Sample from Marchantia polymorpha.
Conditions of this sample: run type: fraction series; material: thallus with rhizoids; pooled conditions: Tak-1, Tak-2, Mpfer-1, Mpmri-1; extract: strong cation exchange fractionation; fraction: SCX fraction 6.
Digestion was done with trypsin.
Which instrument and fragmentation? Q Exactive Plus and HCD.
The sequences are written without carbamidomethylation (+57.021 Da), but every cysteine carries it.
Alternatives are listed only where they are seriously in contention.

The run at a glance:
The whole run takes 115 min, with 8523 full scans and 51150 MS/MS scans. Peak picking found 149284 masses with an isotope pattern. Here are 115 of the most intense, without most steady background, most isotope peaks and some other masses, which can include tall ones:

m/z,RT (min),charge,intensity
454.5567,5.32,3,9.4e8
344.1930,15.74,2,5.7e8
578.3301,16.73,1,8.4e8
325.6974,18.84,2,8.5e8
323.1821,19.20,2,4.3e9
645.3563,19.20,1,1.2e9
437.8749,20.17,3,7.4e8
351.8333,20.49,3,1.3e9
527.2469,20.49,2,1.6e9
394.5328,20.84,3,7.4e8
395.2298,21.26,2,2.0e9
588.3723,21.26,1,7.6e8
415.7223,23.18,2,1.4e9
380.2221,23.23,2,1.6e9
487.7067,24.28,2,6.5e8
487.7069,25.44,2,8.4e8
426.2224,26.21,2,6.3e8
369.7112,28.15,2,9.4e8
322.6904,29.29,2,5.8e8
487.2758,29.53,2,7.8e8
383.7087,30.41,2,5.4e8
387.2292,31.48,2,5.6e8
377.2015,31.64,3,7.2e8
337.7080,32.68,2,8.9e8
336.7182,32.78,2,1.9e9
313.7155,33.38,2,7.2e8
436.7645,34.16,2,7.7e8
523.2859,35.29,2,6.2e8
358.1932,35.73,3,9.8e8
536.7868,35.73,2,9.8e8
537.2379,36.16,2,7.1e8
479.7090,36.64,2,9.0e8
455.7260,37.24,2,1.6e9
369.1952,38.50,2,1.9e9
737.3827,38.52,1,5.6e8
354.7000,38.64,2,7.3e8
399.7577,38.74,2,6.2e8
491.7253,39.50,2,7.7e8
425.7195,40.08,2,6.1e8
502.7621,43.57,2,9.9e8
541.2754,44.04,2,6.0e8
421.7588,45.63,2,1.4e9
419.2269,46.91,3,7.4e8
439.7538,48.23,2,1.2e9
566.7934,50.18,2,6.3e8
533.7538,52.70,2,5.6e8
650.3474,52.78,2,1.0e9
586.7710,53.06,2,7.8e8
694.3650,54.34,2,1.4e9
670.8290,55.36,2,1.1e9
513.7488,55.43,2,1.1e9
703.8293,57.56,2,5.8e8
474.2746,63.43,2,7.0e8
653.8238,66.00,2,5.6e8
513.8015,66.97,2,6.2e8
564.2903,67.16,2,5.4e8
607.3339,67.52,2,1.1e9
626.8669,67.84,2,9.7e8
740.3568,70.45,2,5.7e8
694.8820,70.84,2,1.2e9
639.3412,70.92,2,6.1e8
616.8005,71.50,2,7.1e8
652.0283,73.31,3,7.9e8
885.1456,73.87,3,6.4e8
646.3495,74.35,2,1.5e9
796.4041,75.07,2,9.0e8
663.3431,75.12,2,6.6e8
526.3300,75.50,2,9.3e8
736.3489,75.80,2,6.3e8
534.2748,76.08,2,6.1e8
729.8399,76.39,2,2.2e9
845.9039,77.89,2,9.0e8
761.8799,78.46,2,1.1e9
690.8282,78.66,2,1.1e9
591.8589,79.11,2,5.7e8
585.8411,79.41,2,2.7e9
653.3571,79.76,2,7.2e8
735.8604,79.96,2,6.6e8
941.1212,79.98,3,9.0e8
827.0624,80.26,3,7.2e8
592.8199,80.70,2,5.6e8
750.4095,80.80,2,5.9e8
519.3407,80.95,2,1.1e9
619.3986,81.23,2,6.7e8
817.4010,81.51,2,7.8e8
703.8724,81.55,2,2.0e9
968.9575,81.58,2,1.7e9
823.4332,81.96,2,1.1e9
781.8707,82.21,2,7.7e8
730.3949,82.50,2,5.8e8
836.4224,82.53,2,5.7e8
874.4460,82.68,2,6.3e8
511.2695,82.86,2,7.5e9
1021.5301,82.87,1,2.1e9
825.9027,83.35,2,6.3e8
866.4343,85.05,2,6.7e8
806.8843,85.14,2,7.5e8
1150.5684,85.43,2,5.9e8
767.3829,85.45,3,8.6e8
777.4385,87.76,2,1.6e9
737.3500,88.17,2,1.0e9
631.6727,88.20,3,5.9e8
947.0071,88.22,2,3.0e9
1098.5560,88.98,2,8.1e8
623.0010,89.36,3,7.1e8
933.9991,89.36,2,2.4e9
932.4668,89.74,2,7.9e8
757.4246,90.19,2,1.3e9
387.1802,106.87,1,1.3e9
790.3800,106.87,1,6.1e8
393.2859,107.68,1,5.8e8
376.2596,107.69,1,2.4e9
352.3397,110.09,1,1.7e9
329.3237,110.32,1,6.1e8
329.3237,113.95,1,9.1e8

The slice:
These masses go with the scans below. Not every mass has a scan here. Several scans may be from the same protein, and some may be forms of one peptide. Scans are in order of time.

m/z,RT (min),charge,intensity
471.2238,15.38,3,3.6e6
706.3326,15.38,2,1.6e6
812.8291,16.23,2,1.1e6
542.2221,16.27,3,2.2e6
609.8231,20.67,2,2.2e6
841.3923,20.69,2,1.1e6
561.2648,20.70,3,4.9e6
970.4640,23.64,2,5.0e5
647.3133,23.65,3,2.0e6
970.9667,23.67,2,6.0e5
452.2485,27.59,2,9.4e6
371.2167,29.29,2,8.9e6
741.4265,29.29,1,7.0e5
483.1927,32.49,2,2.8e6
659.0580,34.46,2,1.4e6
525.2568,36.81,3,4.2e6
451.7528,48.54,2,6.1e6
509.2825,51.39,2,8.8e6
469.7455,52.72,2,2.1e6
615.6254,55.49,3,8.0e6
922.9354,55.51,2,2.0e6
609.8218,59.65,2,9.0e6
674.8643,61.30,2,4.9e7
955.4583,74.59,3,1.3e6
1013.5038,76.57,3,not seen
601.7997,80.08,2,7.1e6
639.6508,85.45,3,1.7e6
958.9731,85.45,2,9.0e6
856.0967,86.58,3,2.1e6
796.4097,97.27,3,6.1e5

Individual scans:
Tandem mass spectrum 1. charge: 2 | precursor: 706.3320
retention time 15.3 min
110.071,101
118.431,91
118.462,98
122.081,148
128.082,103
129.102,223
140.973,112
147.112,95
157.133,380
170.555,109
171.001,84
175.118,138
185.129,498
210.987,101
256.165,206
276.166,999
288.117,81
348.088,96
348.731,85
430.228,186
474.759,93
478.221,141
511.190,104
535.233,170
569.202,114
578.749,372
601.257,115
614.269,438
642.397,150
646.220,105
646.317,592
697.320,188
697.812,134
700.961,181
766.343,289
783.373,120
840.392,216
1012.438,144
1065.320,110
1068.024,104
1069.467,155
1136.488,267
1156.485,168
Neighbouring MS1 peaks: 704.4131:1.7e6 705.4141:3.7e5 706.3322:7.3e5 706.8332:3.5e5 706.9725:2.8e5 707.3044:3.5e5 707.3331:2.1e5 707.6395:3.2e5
Annotated peaks:
y2: 276.166
y6: 646.317
b2: 185.129
y13++: 614.269
a2: 157.133
y12++: 578.749
b9: 766.343
b13: 1136.488
y8: 840.392
b3: 256.165
parent-H2O++: 697.320
y11++: 535.233
y12: 1156.485
y11: 1069.467
y10: 1012.438
y4: 478.221
y1: 175.118
parent-NH3++: 697.812
y7: 783.373
H immonium: 110.071
Peptide candidates:
1. ALASGGN[+0.9840]GHPASDTR (confidence 0.95)
From: HECT-type E3 ubiquitin transferase (Mp_4g21620, A0AAF6BCC7)

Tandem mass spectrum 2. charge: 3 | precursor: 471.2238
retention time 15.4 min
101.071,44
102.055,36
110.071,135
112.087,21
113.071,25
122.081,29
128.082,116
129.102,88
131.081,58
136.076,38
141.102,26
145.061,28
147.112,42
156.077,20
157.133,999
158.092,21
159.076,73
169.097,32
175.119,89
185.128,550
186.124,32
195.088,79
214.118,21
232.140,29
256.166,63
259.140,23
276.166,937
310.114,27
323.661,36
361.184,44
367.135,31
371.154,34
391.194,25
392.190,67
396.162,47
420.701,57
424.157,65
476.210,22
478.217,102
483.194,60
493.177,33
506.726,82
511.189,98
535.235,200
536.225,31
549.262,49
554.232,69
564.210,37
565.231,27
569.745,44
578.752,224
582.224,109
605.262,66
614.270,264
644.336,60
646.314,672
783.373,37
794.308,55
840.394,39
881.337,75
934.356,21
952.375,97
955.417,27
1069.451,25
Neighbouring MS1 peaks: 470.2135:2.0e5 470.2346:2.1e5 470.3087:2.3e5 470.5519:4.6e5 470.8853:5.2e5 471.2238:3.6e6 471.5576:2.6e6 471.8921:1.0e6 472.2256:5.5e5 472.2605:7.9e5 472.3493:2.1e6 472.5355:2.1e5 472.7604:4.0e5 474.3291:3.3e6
Same neutral mass as scan 1, at another charge and at about the same time. The peaks in common include that scan's y1, y2, y6, y7, y8, y11++, y12++ and y13++.
Annotated peaks:
a2: 157.133
y2: 276.166
y6: 646.314
b2: 185.128
y13++: 614.270
y12++: 578.752
y11++: 535.235
H immonium: 110.071
y1: 175.119
y10++: 506.726
int GH: 195.088
int AS: 159.076
y7++: 392.190
y13-H2O++: 605.262
b3: 256.166
int AS-CO: 131.081
y8++: 420.701
y5: 549.262
y12-H2O++: 569.745
y8: 840.394
y7: 783.373
y6++: 323.661
int PASD: 371.154
int PA: 169.097
int GN[+0.9840]GH: 367.135
int SG: 145.061
y9: 955.417
int N[+0.9840]GH: 310.114
int PA-CO: 141.102
y3: 391.194
y2-NH3: 259.140
y1-NH3: 158.092
R-NH3 immonium: 112.087
Peptide candidates:
1. ALASGGN[+0.9840]GHPASDTR (confidence 0.99)
From: HECT-type E3 ubiquitin transferase (Mp_4g21620, A0AAF6BCC7)

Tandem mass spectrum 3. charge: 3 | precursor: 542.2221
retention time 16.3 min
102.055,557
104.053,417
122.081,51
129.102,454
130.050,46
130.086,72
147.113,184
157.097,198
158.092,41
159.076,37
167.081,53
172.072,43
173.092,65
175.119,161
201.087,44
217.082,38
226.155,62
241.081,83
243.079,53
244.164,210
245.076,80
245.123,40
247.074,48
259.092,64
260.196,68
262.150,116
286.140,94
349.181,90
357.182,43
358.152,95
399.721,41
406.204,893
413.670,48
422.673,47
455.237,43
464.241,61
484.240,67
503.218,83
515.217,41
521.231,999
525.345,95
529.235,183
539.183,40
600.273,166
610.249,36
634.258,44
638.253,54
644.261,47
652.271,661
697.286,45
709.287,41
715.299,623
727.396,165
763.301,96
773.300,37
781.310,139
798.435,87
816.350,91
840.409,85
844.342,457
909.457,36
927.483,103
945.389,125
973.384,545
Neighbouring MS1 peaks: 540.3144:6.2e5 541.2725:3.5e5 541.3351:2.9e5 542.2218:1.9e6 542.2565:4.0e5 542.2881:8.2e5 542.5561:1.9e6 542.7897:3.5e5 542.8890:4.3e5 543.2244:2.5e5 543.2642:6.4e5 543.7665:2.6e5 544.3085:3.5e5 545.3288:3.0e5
Annotated peaks:
y5: 521.231
y4: 406.204
y6: 652.271
b7: 715.299
E immonium: 102.055
b9: 973.384
b8: 844.342
M immonium: 104.053
b5: 529.235
b6: 600.273
y1: 175.119
y7: 781.310
a9: 945.389
y2: 262.150
y7-H2O: 763.301
b7++: 358.152
a8: 816.350
y3: 349.181
int EE-H2O: 241.081
y5-H2O: 503.218
int DE: 245.076
a2: 173.092
int EE: 259.092
int MD: 247.074
b8-H2O++: 413.670
b8++: 422.673
b7-H2O: 697.286
y6-H2O: 634.258
b2: 201.087
y1-NH3: 158.092
y2-NH3: 245.123
int DE-CO: 217.082
Peptide candidates:
1. AERGDADEEMDGSSR (confidence 0.99)
From: HECT-type E3 ubiquitin transferase (Mp_4g21620, A0AAF6BCC7)
Probably mixed in: GVEAPKEEPK [z=2] - y1 147.113, b2 157.097, y2 244.164, b3 286.140, y6 727.396, y7 798.435, b8 840.409

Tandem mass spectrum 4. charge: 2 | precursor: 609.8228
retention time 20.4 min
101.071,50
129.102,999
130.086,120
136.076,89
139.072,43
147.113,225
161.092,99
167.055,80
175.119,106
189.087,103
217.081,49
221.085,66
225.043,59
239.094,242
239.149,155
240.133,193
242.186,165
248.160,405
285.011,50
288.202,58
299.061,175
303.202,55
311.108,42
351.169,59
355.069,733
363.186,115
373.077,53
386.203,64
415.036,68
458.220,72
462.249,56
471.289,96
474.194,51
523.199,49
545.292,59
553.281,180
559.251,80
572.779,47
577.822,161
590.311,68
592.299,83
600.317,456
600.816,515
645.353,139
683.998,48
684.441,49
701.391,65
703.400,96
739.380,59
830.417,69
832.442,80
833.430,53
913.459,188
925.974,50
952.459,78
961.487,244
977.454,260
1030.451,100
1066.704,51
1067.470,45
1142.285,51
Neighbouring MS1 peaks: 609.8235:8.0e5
Annotated peaks:
y1-H2O: 129.102
parent-NH3++: 600.816
parent-H2O++: 600.317
y2: 248.160
y8: 961.487
y1: 147.113
b2-NH3: 240.133
b2-H2O: 239.149
y1-NH3: 130.086
y3: 363.186
y6: 703.400
y7: 832.442
y5: 590.311
b3: 386.203
y9++: 545.292
y4: 462.249
a1: 101.071
Peptide candidates:
1. QKEELQVDTK at M+1 (confidence 0.99)
From: HECT-type E3 ubiquitin transferase (Mp_4g21620, A0AAF6BCC7)

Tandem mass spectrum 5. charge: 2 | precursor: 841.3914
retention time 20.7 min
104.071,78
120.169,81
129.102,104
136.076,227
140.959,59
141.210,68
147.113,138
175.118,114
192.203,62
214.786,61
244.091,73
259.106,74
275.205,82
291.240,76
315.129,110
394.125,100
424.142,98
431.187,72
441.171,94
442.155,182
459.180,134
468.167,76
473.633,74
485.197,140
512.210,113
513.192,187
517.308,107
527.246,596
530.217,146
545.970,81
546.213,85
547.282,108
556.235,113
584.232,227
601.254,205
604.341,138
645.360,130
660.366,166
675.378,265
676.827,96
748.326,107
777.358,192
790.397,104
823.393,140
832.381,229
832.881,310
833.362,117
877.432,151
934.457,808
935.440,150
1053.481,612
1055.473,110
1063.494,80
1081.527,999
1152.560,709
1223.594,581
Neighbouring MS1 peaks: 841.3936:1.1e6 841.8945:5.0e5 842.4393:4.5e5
Annotated peaks:
y10: 1081.527
y9: 934.457
y11: 1152.560
y12: 1223.594
parent-NH3++: 832.881
y6: 675.378
parent-H2O++: 832.381
b7-NH3: 584.232
b7: 601.254
y15++: 777.358
b6-NH3: 513.192
b5-NH3: 442.155
y8: 877.432
b6: 530.217
y1: 147.113
y5: 604.341
b5: 459.180
b6-H2O: 512.210
int NEA: 315.129
b8: 748.326
y4: 517.308
y1-H2O: 129.102
y7: 790.397
y13++: 676.827
b5-H2O: 441.171
y2: 275.205
int NE: 244.091
a5: 431.187
Peptide candidates:
1. AGSNEAAFGSDASNQKK (confidence 0.99)
From: HECT-type E3 ubiquitin transferase (Mp_4g21620, A0AAF6BCC7)

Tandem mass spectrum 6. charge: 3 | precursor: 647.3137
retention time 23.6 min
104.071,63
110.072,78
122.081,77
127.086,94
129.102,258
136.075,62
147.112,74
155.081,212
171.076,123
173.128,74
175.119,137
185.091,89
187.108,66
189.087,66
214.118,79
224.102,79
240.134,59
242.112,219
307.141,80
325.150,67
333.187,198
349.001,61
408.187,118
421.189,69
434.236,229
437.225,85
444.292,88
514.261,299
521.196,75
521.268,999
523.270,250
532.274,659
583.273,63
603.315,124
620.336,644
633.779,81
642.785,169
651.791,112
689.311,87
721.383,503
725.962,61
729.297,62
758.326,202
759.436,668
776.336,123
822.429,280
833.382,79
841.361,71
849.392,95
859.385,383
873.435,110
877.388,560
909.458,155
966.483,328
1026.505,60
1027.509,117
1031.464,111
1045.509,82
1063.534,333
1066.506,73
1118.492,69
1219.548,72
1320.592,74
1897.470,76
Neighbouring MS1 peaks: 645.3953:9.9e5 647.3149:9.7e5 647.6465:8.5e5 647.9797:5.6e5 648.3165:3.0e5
Annotated peaks:
y5: 521.268
y11++: 532.274
y6: 620.336
b9: 877.388
y7: 721.383
b9-H2O: 859.385
y11: 1063.534
y10: 966.483
y8: 822.429
y11-H2O++: 523.270
y4: 434.236
int PGS: 242.112
int PG: 155.081
b8-H2O: 758.326
y3: 333.187
y9: 909.458
y1: 175.119
y6-NH3: 603.315
int ST-H2O: 171.076
b8: 776.336
b14-H2O++: 651.791
b11: 1031.464
a9: 849.392
int PG-CO: 127.086
b7: 689.311
y18-NH3++: 833.382
int PGS-H2O: 224.102
b14: 1320.592
b13: 1219.548
b12: 1118.492
int VS: 187.108
int ST: 189.087
b2-H2O: 240.134
Peptide candidates:
1. KESETGGSTPGSTTVSTGTR (confidence 0.99)
From: HECT-type E3 ubiquitin transferase (Mp_4g21620, A0AAF6BCC7)

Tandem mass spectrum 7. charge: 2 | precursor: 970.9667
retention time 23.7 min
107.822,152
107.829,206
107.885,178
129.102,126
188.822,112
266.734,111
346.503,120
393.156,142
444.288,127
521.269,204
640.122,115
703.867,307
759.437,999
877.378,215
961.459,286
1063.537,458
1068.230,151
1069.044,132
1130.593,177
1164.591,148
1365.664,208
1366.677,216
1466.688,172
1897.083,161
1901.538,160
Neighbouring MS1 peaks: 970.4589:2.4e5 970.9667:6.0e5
Annotated peaks:
y11: 1063.537
parent-H2O++: 961.459
y15 isotope: 1366.677
b9: 877.378
y15: 1365.664
y5: 521.269
y16: 1466.688
y12: 1164.591
Peptide candidates:
1. KESETGGSTPGSTTVSTGTR at M+1 (confidence 0.90)
From: HECT-type E3 ubiquitin transferase (Mp_4g21620, A0AAF6BCC7)

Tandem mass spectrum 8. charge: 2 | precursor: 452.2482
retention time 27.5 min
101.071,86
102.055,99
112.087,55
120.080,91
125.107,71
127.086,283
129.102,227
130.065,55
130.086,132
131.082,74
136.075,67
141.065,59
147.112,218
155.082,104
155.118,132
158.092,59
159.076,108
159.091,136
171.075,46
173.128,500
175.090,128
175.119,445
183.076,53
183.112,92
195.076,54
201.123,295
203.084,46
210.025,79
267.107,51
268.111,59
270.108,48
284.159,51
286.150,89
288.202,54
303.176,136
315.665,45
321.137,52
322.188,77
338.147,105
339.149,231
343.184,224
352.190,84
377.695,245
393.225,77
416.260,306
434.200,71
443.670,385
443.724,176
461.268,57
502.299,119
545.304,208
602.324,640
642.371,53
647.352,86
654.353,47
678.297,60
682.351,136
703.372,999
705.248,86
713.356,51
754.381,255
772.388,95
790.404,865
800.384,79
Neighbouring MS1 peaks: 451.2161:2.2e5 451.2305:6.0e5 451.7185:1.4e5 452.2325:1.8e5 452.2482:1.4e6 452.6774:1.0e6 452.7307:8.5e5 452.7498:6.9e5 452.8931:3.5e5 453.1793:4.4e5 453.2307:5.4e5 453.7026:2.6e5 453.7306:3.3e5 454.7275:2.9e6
Annotated peaks:
y6: 703.372
y7: 790.404
y5: 602.324
a2: 173.128
y1: 175.119
y3: 416.260
b2: 201.123
y6-H2O++: 343.184
y4: 545.304
y2: 303.176
int TG: 159.076
E immonium: 102.055
y7-H2O: 772.388
b2-H2O: 183.112
y2-NH3: 286.150
Q immonium: 101.071
y6++: 352.190
int TG-CO: 131.082
y1-NH3: 158.092
int TG-H2O: 141.065
R-NH3 immonium: 112.087
b3-H2O: 284.159
Peptide candidates:
1. LSTGEIQR (confidence 0.99)
From: HECT-type E3 ubiquitin transferase (Mp_4g21620, A0AAF6BCC7)

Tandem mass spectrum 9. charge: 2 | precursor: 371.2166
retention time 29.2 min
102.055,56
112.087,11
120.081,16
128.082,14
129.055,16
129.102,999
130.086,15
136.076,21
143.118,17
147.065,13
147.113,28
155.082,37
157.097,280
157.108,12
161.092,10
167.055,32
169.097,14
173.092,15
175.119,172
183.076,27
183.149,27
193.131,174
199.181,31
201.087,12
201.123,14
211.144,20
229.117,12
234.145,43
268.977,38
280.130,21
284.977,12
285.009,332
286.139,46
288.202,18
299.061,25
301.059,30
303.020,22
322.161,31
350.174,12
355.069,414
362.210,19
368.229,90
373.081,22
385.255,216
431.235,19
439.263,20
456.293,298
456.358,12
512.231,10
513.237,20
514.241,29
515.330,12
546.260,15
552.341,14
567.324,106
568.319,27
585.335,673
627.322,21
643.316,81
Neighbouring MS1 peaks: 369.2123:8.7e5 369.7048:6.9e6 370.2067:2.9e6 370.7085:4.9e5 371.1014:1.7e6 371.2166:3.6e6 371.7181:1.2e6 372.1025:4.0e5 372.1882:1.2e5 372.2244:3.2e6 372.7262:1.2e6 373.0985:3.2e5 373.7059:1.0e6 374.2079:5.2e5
Annotated peaks:
a2: 129.102
y5: 585.335
y4: 456.293
b2: 157.097
y3: 385.255
y1: 175.119
y3-NH3: 368.229
E immonium: 102.055
b3: 286.139
int PL-CO: 183.149
int EA-H2O: 183.076
int PL: 211.144
y4-NH3: 439.263
parent-H2O++: 362.210
y2: 288.202
int EA-CO: 173.092
int VE-CO: 201.123
int AP: 169.097
int VE: 229.117
int EA: 201.087
y1-H2O: 157.108
R-NH3 immonium: 112.087
Peptide candidates:
1. GVEAPLR (confidence 0.99)
From: HECT-type E3 ubiquitin transferase (Mp_4g21620, A0AAF6BCC7)

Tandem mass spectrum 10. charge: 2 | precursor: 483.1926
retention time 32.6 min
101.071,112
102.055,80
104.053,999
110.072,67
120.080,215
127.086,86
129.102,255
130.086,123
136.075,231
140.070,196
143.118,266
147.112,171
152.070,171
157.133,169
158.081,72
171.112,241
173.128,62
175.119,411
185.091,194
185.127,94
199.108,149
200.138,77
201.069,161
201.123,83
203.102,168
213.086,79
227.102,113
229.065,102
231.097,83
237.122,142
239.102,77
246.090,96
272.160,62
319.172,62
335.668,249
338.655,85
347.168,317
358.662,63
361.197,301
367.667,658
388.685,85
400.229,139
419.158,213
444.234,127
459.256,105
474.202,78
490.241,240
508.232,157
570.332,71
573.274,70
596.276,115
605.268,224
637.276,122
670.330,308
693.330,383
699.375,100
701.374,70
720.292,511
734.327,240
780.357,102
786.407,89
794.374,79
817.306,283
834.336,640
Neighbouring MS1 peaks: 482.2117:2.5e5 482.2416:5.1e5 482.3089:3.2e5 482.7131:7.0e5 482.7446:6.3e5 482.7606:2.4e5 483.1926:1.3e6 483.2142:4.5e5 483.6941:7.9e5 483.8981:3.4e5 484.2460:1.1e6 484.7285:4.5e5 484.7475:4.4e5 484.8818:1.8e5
Annotated peaks:
M immonium: 104.053
y6: 834.336
y5: 720.292
y1: 175.119
y2: 361.197
y6-NH3: 817.306
y3: 490.241
y4: 605.268
b2-NH3: 229.065
b2: 246.090
E immonium: 102.055
Peptide candidates:
1. MNDDEWR (confidence 0.99)
From: HECT-type E3 ubiquitin transferase (Mp_4g21620, A0AAF6BCC7)

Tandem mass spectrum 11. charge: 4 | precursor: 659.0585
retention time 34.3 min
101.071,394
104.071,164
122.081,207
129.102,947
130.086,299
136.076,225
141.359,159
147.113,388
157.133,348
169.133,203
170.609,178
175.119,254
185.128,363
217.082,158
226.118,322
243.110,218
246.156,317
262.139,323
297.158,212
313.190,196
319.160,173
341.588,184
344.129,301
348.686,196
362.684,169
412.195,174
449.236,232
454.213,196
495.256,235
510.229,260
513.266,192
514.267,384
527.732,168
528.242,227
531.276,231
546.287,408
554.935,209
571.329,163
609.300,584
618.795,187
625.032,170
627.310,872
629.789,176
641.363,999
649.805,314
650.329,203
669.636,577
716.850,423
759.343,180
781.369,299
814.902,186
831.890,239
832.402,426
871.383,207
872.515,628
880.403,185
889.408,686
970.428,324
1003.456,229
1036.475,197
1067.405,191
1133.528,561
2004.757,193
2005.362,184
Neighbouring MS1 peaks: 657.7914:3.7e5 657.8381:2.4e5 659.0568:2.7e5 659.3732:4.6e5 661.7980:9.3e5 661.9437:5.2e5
Annotated peaks:
y1-H2O: 129.102
b7: 627.310
y16++: 889.408
b7-H2O: 609.300
y10: 1133.528
y13++: 716.850
Q immonium: 101.071
y1: 147.113
b10: 970.428
y2: 262.139
int PMD: 344.129
y14++: 781.369
y1-NH3: 130.086
y9-NH3++: 510.229
y15++: 831.890
y18++: 1003.456
int PQASGS: 528.242
int PQA: 297.158
y15+++: 554.935
a2: 169.133
y9: 1036.475
y16-H2O++: 880.403
Peptide candidates:
1. VPQASGSPMDTENGKPESSDKVEDK at M+1 (confidence 0.90)
From: HECT-type E3 ubiquitin transferase (Mp_4g21620, A0AAF6BCC7)

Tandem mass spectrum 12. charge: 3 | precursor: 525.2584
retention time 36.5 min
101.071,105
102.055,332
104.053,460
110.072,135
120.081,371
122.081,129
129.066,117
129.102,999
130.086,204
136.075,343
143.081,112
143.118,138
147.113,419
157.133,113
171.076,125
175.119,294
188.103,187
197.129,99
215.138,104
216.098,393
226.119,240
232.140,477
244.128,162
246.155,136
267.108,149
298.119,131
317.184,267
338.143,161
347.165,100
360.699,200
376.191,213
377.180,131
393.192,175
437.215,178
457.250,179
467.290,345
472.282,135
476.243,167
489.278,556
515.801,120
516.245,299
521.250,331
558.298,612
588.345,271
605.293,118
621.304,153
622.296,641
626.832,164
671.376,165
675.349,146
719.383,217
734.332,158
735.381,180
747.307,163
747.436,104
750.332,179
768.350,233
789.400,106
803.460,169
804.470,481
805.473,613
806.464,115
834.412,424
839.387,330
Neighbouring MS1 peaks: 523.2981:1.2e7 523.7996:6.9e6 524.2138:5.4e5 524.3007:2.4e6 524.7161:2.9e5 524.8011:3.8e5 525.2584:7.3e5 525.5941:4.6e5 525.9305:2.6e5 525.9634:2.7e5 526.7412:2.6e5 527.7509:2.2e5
Annotated peaks:
y5: 622.296
y5-CH4SO: 558.298
M immonium: 104.053
a1: 102.055
y4: 521.250
b8: 839.387
y1: 175.119
b7: 768.350
y6: 735.381
y4-CH4SO: 457.250
b7-H2O: 750.332
b4: 437.215
y3: 393.192
b3: 338.143
b6-H2O: 621.304
b2: 267.108
y2: 246.155
H immonium: 110.072
y7-NH3: 789.400
Q immonium: 101.071
Peptide candidates:
1. EHAVTTEAITQM[+15.9949]AR (confidence 0.99)
From: HECT-type E3 ubiquitin transferase (Mp_4g21620, A0AAF6BCC7)

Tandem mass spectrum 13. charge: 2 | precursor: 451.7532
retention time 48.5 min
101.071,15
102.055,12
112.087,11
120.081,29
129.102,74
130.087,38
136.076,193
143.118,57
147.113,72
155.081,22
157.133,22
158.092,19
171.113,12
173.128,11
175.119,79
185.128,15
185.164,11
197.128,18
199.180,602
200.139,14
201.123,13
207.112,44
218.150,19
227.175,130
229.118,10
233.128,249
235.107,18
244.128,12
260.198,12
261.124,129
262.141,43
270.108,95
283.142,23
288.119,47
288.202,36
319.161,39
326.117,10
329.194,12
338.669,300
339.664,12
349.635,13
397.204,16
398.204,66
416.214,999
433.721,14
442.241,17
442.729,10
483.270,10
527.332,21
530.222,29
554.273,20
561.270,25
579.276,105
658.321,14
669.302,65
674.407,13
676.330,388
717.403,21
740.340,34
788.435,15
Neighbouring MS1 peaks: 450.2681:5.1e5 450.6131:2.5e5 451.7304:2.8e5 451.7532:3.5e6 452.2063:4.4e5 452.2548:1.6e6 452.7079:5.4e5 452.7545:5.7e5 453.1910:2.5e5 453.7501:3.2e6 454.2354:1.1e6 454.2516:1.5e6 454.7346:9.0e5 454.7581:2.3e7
Annotated peaks:
y4: 416.214
a2: 199.180
y6: 676.330
y6++: 338.669
int PY-CO: 233.128
Y immonium: 136.076
b2: 227.175
int PY: 261.124
y5: 579.276
int PGD: 270.108
y1-H2O: 129.102
y1: 147.113
y4-H2O: 398.204
y2: 262.141
y3: 319.161
y1-NH3: 130.087
int PYPGD: 530.222
y5-H2O: 561.270
int PG: 155.081
y6-H2O: 658.321
y2-H2O: 244.128
Peptide candidates:
1. LLPYPGDK (confidence 0.99)
From: HECT-type E3 ubiquitin transferase (Mp_4g21620, A0AAF6BCC7)

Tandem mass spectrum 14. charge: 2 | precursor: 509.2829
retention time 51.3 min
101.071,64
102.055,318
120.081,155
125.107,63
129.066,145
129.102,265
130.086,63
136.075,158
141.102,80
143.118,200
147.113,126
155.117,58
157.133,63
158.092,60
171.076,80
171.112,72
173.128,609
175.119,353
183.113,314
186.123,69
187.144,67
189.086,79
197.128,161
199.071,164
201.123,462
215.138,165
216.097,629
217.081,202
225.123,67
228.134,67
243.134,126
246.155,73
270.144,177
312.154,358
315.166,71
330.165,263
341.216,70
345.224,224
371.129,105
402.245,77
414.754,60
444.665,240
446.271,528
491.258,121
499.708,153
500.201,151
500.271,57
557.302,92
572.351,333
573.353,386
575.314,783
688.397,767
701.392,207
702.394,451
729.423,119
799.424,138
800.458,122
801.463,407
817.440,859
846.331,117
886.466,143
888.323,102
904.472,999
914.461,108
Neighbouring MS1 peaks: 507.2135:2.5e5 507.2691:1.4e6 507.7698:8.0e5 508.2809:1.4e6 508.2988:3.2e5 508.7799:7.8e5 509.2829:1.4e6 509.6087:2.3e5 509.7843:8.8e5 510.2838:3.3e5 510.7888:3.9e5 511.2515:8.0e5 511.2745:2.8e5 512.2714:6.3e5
Annotated peaks:
y8: 904.472
y7: 817.440
y5: 575.314
y6: 688.397
a2: 173.128
y4: 446.271
b2: 201.123
b3-H2O: 312.154
y1: 175.119
E immonium: 102.055
b2-H2O: 183.113
b3: 330.165
y3: 345.224
int SE: 217.081
int GL-CO: 143.118
int EL-CO: 215.138
int SE-H2O: 199.071
y8-H2O: 886.466
y7-H2O: 799.424
int EL: 243.134
y5-H2O: 557.302
int SE-CO: 189.086
int GL: 171.112
int EL-H2O: 225.123
y1-NH3: 158.092
parent-H2O++: 500.271
Peptide candidates:
1. LSELETGLR (confidence 0.99)
From: HECT-type E3 ubiquitin transferase (Mp_4g21620, A0AAF6BCC7)

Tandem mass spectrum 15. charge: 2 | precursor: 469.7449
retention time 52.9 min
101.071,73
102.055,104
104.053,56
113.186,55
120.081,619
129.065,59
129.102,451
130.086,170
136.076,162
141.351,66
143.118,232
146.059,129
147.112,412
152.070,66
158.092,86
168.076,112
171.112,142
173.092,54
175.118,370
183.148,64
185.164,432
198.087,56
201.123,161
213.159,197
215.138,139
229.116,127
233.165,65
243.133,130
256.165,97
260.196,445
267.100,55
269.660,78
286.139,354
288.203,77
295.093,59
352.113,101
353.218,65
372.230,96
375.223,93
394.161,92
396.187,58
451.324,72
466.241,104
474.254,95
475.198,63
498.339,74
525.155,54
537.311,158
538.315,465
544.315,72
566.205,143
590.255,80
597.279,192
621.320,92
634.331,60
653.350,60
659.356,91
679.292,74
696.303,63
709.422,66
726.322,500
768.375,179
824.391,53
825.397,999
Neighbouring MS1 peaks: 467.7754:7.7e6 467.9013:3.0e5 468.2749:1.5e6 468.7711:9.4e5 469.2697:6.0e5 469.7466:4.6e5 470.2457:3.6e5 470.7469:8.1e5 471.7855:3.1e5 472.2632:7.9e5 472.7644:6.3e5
Annotated peaks:
y7: 825.397
F immonium: 120.081
y6: 726.322
a2: 185.164
y1: 175.118
b2: 213.159
y5: 597.279
E immonium: 102.055
y4: 466.241
y1-NH3: 158.092
M immonium: 104.053
Peptide candidates:
1. IVEMGFSR (confidence 0.90)
From: HECT-type E3 ubiquitin transferase (Mp_4g21620, A0AAF6BCC7)

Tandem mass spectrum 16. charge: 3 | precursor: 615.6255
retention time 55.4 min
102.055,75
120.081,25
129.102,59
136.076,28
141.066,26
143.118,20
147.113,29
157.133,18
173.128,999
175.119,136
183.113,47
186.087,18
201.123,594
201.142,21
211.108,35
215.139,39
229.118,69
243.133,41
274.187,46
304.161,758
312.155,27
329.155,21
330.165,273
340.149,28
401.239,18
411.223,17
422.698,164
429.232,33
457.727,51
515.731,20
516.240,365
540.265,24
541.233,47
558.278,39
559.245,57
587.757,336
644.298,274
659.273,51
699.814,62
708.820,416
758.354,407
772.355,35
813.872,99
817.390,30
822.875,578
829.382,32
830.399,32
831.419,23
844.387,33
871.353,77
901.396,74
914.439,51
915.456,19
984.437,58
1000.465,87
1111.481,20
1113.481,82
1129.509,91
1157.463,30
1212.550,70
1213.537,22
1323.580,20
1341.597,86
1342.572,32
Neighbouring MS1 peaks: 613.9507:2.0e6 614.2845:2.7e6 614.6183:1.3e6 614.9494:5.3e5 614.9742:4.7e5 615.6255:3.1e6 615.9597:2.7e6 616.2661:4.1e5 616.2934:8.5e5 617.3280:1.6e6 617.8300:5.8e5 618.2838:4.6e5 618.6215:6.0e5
Annotated peaks:
a2: 173.128
y2: 304.161
b2: 201.123
y15++: 822.875
y13++: 708.820
y14++: 758.354
y4: 516.240
y11++: 587.757
y12++: 644.298
b3: 330.165
y7++: 422.698
y1: 175.119
y15-H2O++: 813.872
E immonium: 102.055
int EV: 229.118
y13-H2O++: 699.814
y10++: 559.245
b2-H2O: 183.113
int LE: 243.133
b5: 558.278
int LE-CO: 215.139
int EV-H2O: 211.108
b4: 429.232
y7: 844.387
b3-H2O: 312.155
b5-H2O: 540.265
int DGR: 329.155
y9++: 515.731
a4: 401.239
b4-H2O: 411.223
Peptide candidates:
1. SLEVEIGSADGRDPDER (confidence 0.99)
From: HECT-type E3 ubiquitin transferase (Mp_4g21620, A0AAF6BCC7)

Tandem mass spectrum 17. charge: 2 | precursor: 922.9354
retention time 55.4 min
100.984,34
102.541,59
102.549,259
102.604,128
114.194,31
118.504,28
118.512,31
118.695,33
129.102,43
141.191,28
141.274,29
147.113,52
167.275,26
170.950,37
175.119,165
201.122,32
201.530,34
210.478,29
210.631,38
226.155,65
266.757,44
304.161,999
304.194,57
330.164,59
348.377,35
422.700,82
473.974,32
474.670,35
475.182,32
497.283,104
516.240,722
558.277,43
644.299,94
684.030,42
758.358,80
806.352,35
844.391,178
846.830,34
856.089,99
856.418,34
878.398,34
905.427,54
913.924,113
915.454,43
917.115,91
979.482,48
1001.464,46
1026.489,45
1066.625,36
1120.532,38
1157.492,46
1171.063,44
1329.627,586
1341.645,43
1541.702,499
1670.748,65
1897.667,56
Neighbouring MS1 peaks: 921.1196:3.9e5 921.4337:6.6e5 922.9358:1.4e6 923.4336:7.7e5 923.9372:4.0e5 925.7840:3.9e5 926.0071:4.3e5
Same neutral mass as scan 16, at another charge and at about the same time. Shared peaks include scan 16's b3, b5, y1, y2, y4, y7, y12++ and y14++.
Annotated peaks:
y2: 304.161
y4: 516.240
b13: 1329.627
b15: 1541.702
y7: 844.391
y1: 175.119
parent-H2O++: 913.924
y12++: 644.299
y14++: 758.358
b16: 1670.748
b3: 330.164
y11-NH3: 1157.492
b5: 558.277
b2: 201.122
Peptide candidates:
1. SLEVEIGSADGRDPDER (confidence 0.90)
From: HECT-type E3 ubiquitin transferase (Mp_4g21620, A0AAF6BCC7)

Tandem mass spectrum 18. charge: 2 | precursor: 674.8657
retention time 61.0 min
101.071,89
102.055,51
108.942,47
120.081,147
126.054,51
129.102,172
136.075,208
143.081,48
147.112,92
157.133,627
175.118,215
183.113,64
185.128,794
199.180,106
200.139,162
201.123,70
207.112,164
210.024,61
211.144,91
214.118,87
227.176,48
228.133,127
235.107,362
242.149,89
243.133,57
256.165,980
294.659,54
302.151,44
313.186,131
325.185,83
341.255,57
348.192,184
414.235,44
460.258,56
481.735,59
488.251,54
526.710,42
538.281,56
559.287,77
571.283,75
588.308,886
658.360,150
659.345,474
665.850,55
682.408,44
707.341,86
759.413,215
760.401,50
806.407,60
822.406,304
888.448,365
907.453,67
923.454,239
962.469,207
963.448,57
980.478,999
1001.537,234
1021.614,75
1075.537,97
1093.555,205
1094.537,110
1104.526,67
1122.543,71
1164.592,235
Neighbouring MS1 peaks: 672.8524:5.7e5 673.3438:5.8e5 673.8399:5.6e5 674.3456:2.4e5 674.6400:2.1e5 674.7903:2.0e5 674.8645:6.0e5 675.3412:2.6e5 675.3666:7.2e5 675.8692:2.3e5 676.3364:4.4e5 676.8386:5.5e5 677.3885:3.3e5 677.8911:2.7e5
Annotated peaks:
y10: 980.478
b3: 256.165
y6: 588.308
b2: 185.128
a2: 157.133
y7: 659.345
y8: 822.406
y9: 923.454
y12: 1164.592
y1: 175.118
Y immonium: 136.075
y10-H2O: 962.469
y11: 1093.555
int ALG: 242.149
y6-NH3: 571.283
y10-H2O++: 481.735
y10-NH3: 963.448
y11-H2O++: 538.281
parent-H2O++: 665.850
Peptide candidates:
1. AIALGTYAPGSTAR (confidence 0.99)
From: HECT-type E3 ubiquitin transferase (Mp_4g21620, A0AAF6BCC7)
Probably mixed in: YAIIETGGQQLR [z=2] - b2 235.107, b3 348.192, y6 658.360, y7 759.413, y8 888.448, y9 1001.537

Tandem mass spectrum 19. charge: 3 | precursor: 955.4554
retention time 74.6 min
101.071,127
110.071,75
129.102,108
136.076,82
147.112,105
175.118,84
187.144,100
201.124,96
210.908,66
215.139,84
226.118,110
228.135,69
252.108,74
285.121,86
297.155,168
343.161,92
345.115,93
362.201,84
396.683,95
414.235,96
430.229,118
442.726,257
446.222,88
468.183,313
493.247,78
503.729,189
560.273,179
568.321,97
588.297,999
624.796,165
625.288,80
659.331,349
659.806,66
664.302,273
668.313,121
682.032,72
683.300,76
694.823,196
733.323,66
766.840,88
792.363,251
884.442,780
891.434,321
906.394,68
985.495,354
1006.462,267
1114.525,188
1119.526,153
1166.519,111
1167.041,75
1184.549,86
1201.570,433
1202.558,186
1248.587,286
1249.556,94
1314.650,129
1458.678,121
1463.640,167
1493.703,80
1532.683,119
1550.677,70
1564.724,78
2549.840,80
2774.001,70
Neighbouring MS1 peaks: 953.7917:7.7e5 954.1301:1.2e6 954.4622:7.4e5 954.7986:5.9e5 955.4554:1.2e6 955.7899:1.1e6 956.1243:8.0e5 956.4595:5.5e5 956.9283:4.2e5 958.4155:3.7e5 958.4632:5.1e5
Annotated peaks:
y5: 588.297
y8: 884.442
y11: 1201.570
y9: 985.495
y6: 659.331
b8: 891.434
b4: 468.183
b11: 1248.587
b6: 664.302
b9: 1006.462
y8++: 442.726
b7: 792.363
b13-H2O++: 694.823
b9++: 503.729
y10: 1114.525
b10++: 560.273
int PQA: 297.155
b11++: 624.796
b10: 1119.526
y12: 1314.650
Q immonium: 101.071
y14: 1458.678
b12++: 668.313
b15-H2O: 1532.683
int PQ: 226.118
y1-H2O: 129.102
y1: 147.112
int SL: 201.124
b7++: 396.683
int QVD: 343.161
b8++: 446.222
b15-H2O++: 766.840
y11-NH3: 1184.549
y3: 362.201
y9++: 493.247
H immonium: 110.071
b2: 252.108
int VQ: 228.135
b12-NH3++: 659.806
Peptide candidates:
1. HNTDPVQVDLESAGSLSETPQAPENTK (confidence 0.99)
From: HECT-type E3 ubiquitin transferase (Mp_4g21620, A0AAF6BCC7)

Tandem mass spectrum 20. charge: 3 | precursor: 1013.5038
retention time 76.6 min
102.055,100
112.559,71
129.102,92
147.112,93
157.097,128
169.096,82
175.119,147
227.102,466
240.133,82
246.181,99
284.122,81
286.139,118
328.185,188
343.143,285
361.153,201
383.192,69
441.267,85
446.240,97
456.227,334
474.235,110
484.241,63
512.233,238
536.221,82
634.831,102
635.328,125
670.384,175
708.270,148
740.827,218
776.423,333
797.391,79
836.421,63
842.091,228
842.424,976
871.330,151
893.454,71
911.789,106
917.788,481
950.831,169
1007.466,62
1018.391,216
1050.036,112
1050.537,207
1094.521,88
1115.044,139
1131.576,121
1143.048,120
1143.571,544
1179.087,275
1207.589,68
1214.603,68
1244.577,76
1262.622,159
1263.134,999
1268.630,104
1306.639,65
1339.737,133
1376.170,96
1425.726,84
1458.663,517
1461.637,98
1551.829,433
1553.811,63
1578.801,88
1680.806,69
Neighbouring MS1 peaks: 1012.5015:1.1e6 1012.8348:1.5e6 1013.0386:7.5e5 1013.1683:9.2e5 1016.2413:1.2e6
Annotated peaks:
y27++ isotope: 1263.134
b5: 512.233
y22++ isotope: 1050.537
y27++: 1262.622
y1: 175.119
b2: 157.097
y12++ isotope: 635.328
b3: 286.139
y22++: 1050.036
y12++: 634.831
E immonium: 102.055
a2: 129.102
b4: 383.192
a5: 484.241
Peptide candidates:
1. VGEPEPAAGEGGTVTTSAGVHGSSIVEAELAR at M+3 (confidence 0.80)
From: HECT-type E3 ubiquitin transferase (Mp_4g21620, A0AAF6BCC7), if the peptide is right

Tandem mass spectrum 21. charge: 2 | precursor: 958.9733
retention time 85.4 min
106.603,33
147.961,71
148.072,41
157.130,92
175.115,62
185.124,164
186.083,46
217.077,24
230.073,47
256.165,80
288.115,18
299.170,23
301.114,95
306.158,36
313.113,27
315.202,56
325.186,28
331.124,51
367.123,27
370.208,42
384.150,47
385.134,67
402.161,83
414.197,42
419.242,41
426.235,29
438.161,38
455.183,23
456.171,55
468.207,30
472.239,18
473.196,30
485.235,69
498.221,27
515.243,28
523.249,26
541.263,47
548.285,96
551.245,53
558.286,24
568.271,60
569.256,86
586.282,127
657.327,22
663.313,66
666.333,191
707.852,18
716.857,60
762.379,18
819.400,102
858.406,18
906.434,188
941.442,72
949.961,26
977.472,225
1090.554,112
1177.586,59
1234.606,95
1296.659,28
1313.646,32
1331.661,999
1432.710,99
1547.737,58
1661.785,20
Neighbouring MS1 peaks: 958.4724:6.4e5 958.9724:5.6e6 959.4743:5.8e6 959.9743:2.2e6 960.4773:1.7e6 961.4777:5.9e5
Annotated peaks:
y13: 1331.661
y9: 977.472
y13++: 666.333
y8: 906.434
b6: 586.282
y10: 1090.554
y7: 819.400
y14: 1432.710
y4: 548.285
y12: 1234.606
int AND: 301.114
b6-NH3: 569.256
int ANDT: 402.161
b3: 256.165
b5: 485.235
y5: 663.313
b6-H2O: 568.271
y14++: 716.857
y11: 1177.586
y15: 1547.737
int NDT: 331.124
b4: 370.208
int LAND: 414.197
y3: 419.242
y2: 306.158
y13-H2O: 1313.646
b5-NH3: 468.207
int PGSLA: 426.235
int NDT-H2O: 313.113
parent-H2O++: 949.961
a6: 558.286
int LAN: 299.170
y13-H2O++: 657.327
y16: 1661.785
y14-H2O++: 707.852
y17-NH3++: 858.406
y6: 762.379
Peptide candidates:
1. ALANDTPGSLASGVDELMR (confidence 0.99)
From: HECT-type E3 ubiquitin transferase (Mp_4g21620, A0AAF6BCC7)

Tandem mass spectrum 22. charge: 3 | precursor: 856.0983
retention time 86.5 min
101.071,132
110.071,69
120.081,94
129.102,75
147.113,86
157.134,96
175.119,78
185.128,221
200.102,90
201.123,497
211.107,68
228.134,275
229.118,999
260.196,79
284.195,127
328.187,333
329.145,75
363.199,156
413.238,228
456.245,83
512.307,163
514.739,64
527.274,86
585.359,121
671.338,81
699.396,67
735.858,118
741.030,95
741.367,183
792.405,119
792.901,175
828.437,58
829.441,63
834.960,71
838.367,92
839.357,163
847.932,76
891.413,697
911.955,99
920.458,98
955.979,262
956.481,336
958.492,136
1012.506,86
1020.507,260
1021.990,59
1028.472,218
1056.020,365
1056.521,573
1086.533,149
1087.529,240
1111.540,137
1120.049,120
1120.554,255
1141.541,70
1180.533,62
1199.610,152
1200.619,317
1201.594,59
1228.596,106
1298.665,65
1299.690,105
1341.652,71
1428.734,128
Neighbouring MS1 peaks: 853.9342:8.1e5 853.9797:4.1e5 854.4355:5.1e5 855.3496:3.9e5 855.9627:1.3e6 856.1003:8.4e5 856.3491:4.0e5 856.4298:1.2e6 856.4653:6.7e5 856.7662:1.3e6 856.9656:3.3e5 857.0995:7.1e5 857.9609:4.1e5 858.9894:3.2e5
Annotated peaks:
b2: 229.118
y9: 891.413
y20++ isotope: 1056.521
a2: 201.123
y20++: 1056.020
y18++ isotope: 956.481
b3: 328.187
int VQ: 228.134
y18++: 955.979
y19++: 1020.507
y21++ isotope: 1120.554
y10: 1028.472
y15++ isotope: 792.901
y3: 363.199
y21-NH3++: 1111.540
Q immonium: 101.071
y21++: 1120.049
y15++: 792.405
y14++: 735.858
y12: 1228.596
y17-NH3++: 911.955
y17++: 920.458
int QA: 200.102
b5: 527.274
b4: 456.245
y13++: 671.338
y1: 175.119
y16-NH3++: 847.932
int QAE: 329.145
y13: 1341.652
y11: 1141.541
H immonium: 110.071
b2-H2O: 211.107
y10++: 514.739
b15-H2O++: 829.441
Peptide candidates:
1. DLVQAEAQQLELSLHPSTGADTSR (confidence 0.99)
From: HECT-type E3 ubiquitin transferase (Mp_4g21620, A0AAF6BCC7)

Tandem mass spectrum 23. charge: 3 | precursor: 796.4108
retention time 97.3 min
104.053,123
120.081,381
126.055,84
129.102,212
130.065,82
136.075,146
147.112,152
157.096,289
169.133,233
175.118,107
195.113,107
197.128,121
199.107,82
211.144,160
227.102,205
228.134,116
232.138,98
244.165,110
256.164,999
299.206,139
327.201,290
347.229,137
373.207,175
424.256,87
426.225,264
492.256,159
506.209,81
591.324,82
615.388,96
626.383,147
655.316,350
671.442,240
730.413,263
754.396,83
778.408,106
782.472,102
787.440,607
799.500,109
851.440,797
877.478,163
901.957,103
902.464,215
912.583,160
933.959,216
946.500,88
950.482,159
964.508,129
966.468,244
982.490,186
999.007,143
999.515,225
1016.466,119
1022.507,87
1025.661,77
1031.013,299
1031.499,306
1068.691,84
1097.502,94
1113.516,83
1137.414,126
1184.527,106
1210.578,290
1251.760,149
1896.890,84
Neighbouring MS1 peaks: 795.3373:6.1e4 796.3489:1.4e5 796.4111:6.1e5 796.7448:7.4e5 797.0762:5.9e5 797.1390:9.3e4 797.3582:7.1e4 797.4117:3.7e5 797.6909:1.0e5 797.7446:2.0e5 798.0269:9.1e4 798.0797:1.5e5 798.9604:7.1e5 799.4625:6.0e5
Annotated peaks:
b3: 256.164
y7: 851.440
y7-CH4SO: 787.440
F immonium: 120.081
y5: 655.316
y18++: 1031.013
b4: 327.201
b2: 157.096
y7++: 426.225
y8: 966.468
int PV-CO: 169.133
y18-CH4SO++ isotope: 999.515
y16++: 933.959
y8-CH4SO: 902.464
a2: 129.102
y17++: 982.490
int PL: 211.144
y17-CH4SO++: 950.482
y4: 492.256
Y immonium: 136.075
y18-CH4SO++: 999.007
a4: 299.206
M immonium: 104.053
int PV: 197.128
int PP: 195.113
y1: 175.118
y10: 1184.527
y16-CH4SO++: 901.957
y2: 232.138
y9: 1097.502
b5: 424.256
y18-NH3++: 1022.507
y6: 754.396
y5-CH4SO: 591.324
Peptide candidates:
1. GVVAPPPPLLDFSMDPVYLM[+15.9949]GR (confidence 0.99)
From: HECT-type E3 ubiquitin transferase (Mp_4g21620, A0AAF6BCC7)

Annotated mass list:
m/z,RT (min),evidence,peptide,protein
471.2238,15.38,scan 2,ALASGGN[+0.9840]GHPASDTR,HECT-type E3 ubiquitin transferase (A0AAF6BCC7)
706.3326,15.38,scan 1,ALASGGN[+0.9840]GHPASDTR,HECT-type E3 ubiquitin transferase (A0AAF6BCC7)
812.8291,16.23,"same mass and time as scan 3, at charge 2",AERGDADEEMDGSSR,HECT-type E3 ubiquitin transferase (A0AAF6BCC7)
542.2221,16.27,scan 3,AERGDADEEMDGSSR,HECT-type E3 ubiquitin transferase (A0AAF6BCC7)
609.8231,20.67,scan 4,QKEELQVDTK at M+1,HECT-type E3 ubiquitin transferase (A0AAF6BCC7)
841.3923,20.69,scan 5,AGSNEAAFGSDASNQKK,HECT-type E3 ubiquitin transferase (A0AAF6BCC7)
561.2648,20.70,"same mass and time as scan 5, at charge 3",AGSNEAAFGSDASNQKK,HECT-type E3 ubiquitin transferase (A0AAF6BCC7)
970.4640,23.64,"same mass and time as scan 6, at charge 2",KESETGGSTPGSTTVSTGTR,HECT-type E3 ubiquitin transferase (A0AAF6BCC7)
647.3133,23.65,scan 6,KESETGGSTPGSTTVSTGTR,HECT-type E3 ubiquitin transferase (A0AAF6BCC7)
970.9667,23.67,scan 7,KESETGGSTPGSTTVSTGTR at M+1,HECT-type E3 ubiquitin transferase (A0AAF6BCC7)
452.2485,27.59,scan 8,LSTGEIQR,HECT-type E3 ubiquitin transferase (A0AAF6BCC7)
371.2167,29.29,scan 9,GVEAPLR,HECT-type E3 ubiquitin transferase (A0AAF6BCC7)
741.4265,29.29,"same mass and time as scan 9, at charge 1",GVEAPLR,HECT-type E3 ubiquitin transferase (A0AAF6BCC7)
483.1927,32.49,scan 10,MNDDEWR,HECT-type E3 ubiquitin transferase (A0AAF6BCC7)
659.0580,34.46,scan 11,VPQASGSPMDTENGKPESSDKVEDK at M+1,HECT-type E3 ubiquitin transferase (A0AAF6BCC7)
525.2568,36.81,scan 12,EHAVTTEAITQM[+15.9949]AR,HECT-type E3 ubiquitin transferase (A0AAF6BCC7)
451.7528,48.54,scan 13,LLPYPGDK,HECT-type E3 ubiquitin transferase (A0AAF6BCC7)
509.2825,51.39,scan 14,LSELETGLR,HECT-type E3 ubiquitin transferase (A0AAF6BCC7)
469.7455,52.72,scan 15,IVEMGFSR,HECT-type E3 ubiquitin transferase (A0AAF6BCC7)
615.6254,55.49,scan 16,SLEVEIGSADGRDPDER,HECT-type E3 ubiquitin transferase (A0AAF6BCC7)
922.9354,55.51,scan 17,SLEVEIGSADGRDPDER,HECT-type E3 ubiquitin transferase (A0AAF6BCC7)
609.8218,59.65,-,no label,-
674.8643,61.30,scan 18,AIALGTYAPGSTAR,HECT-type E3 ubiquitin transferase (A0AAF6BCC7)
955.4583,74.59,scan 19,HNTDPVQVDLESAGSLSETPQAPENTK,HECT-type E3 ubiquitin transferase (A0AAF6BCC7)
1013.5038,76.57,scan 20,VGEPEPAAGEGGTVTTSAGVHGSSIVEAELAR at M+3 (uncertain),"HECT-type E3 ubiquitin transferase (A0AAF6BCC7), if the peptide is right"
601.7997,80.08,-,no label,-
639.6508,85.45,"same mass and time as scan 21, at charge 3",ALANDTPGSLASGVDELMR,HECT-type E3 ubiquitin transferase (A0AAF6BCC7)
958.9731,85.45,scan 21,ALANDTPGSLASGVDELMR,HECT-type E3 ubiquitin transferase (A0AAF6BCC7)
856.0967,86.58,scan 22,DLVQAEAQQLELSLHPSTGADTSR,HECT-type E3 ubiquitin transferase (A0AAF6BCC7)
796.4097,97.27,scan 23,GVVAPPPPLLDFSMDPVYLM[+15.9949]GR,HECT-type E3 ubiquitin transferase (A0AAF6BCC7)

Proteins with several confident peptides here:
- Scans 1, 2, 3, 4, 5, 6, 7, 8, 9, 10, 11, 12, 13, 14, 15, 16, 17, 18, 19, 21, 22 and 23: 19 peptides of HECT-type E3 ubiquitin transferase (Mp_4g21620, A0AAF6BCC7). These scans cover residues 8-14, 473-482, 519-532, 646-664, 851-859, 924-943, 994-1007, 1014-1040, 1175-1199, 1327-1334, 1954-1961, 1966-1972, 2100-2116, 2127-2141, 2156-2179, 2470-2491, 2671-2687, 2694-2701 and 2718-2732 of its 3945 residues. Scan 20 may belong here too.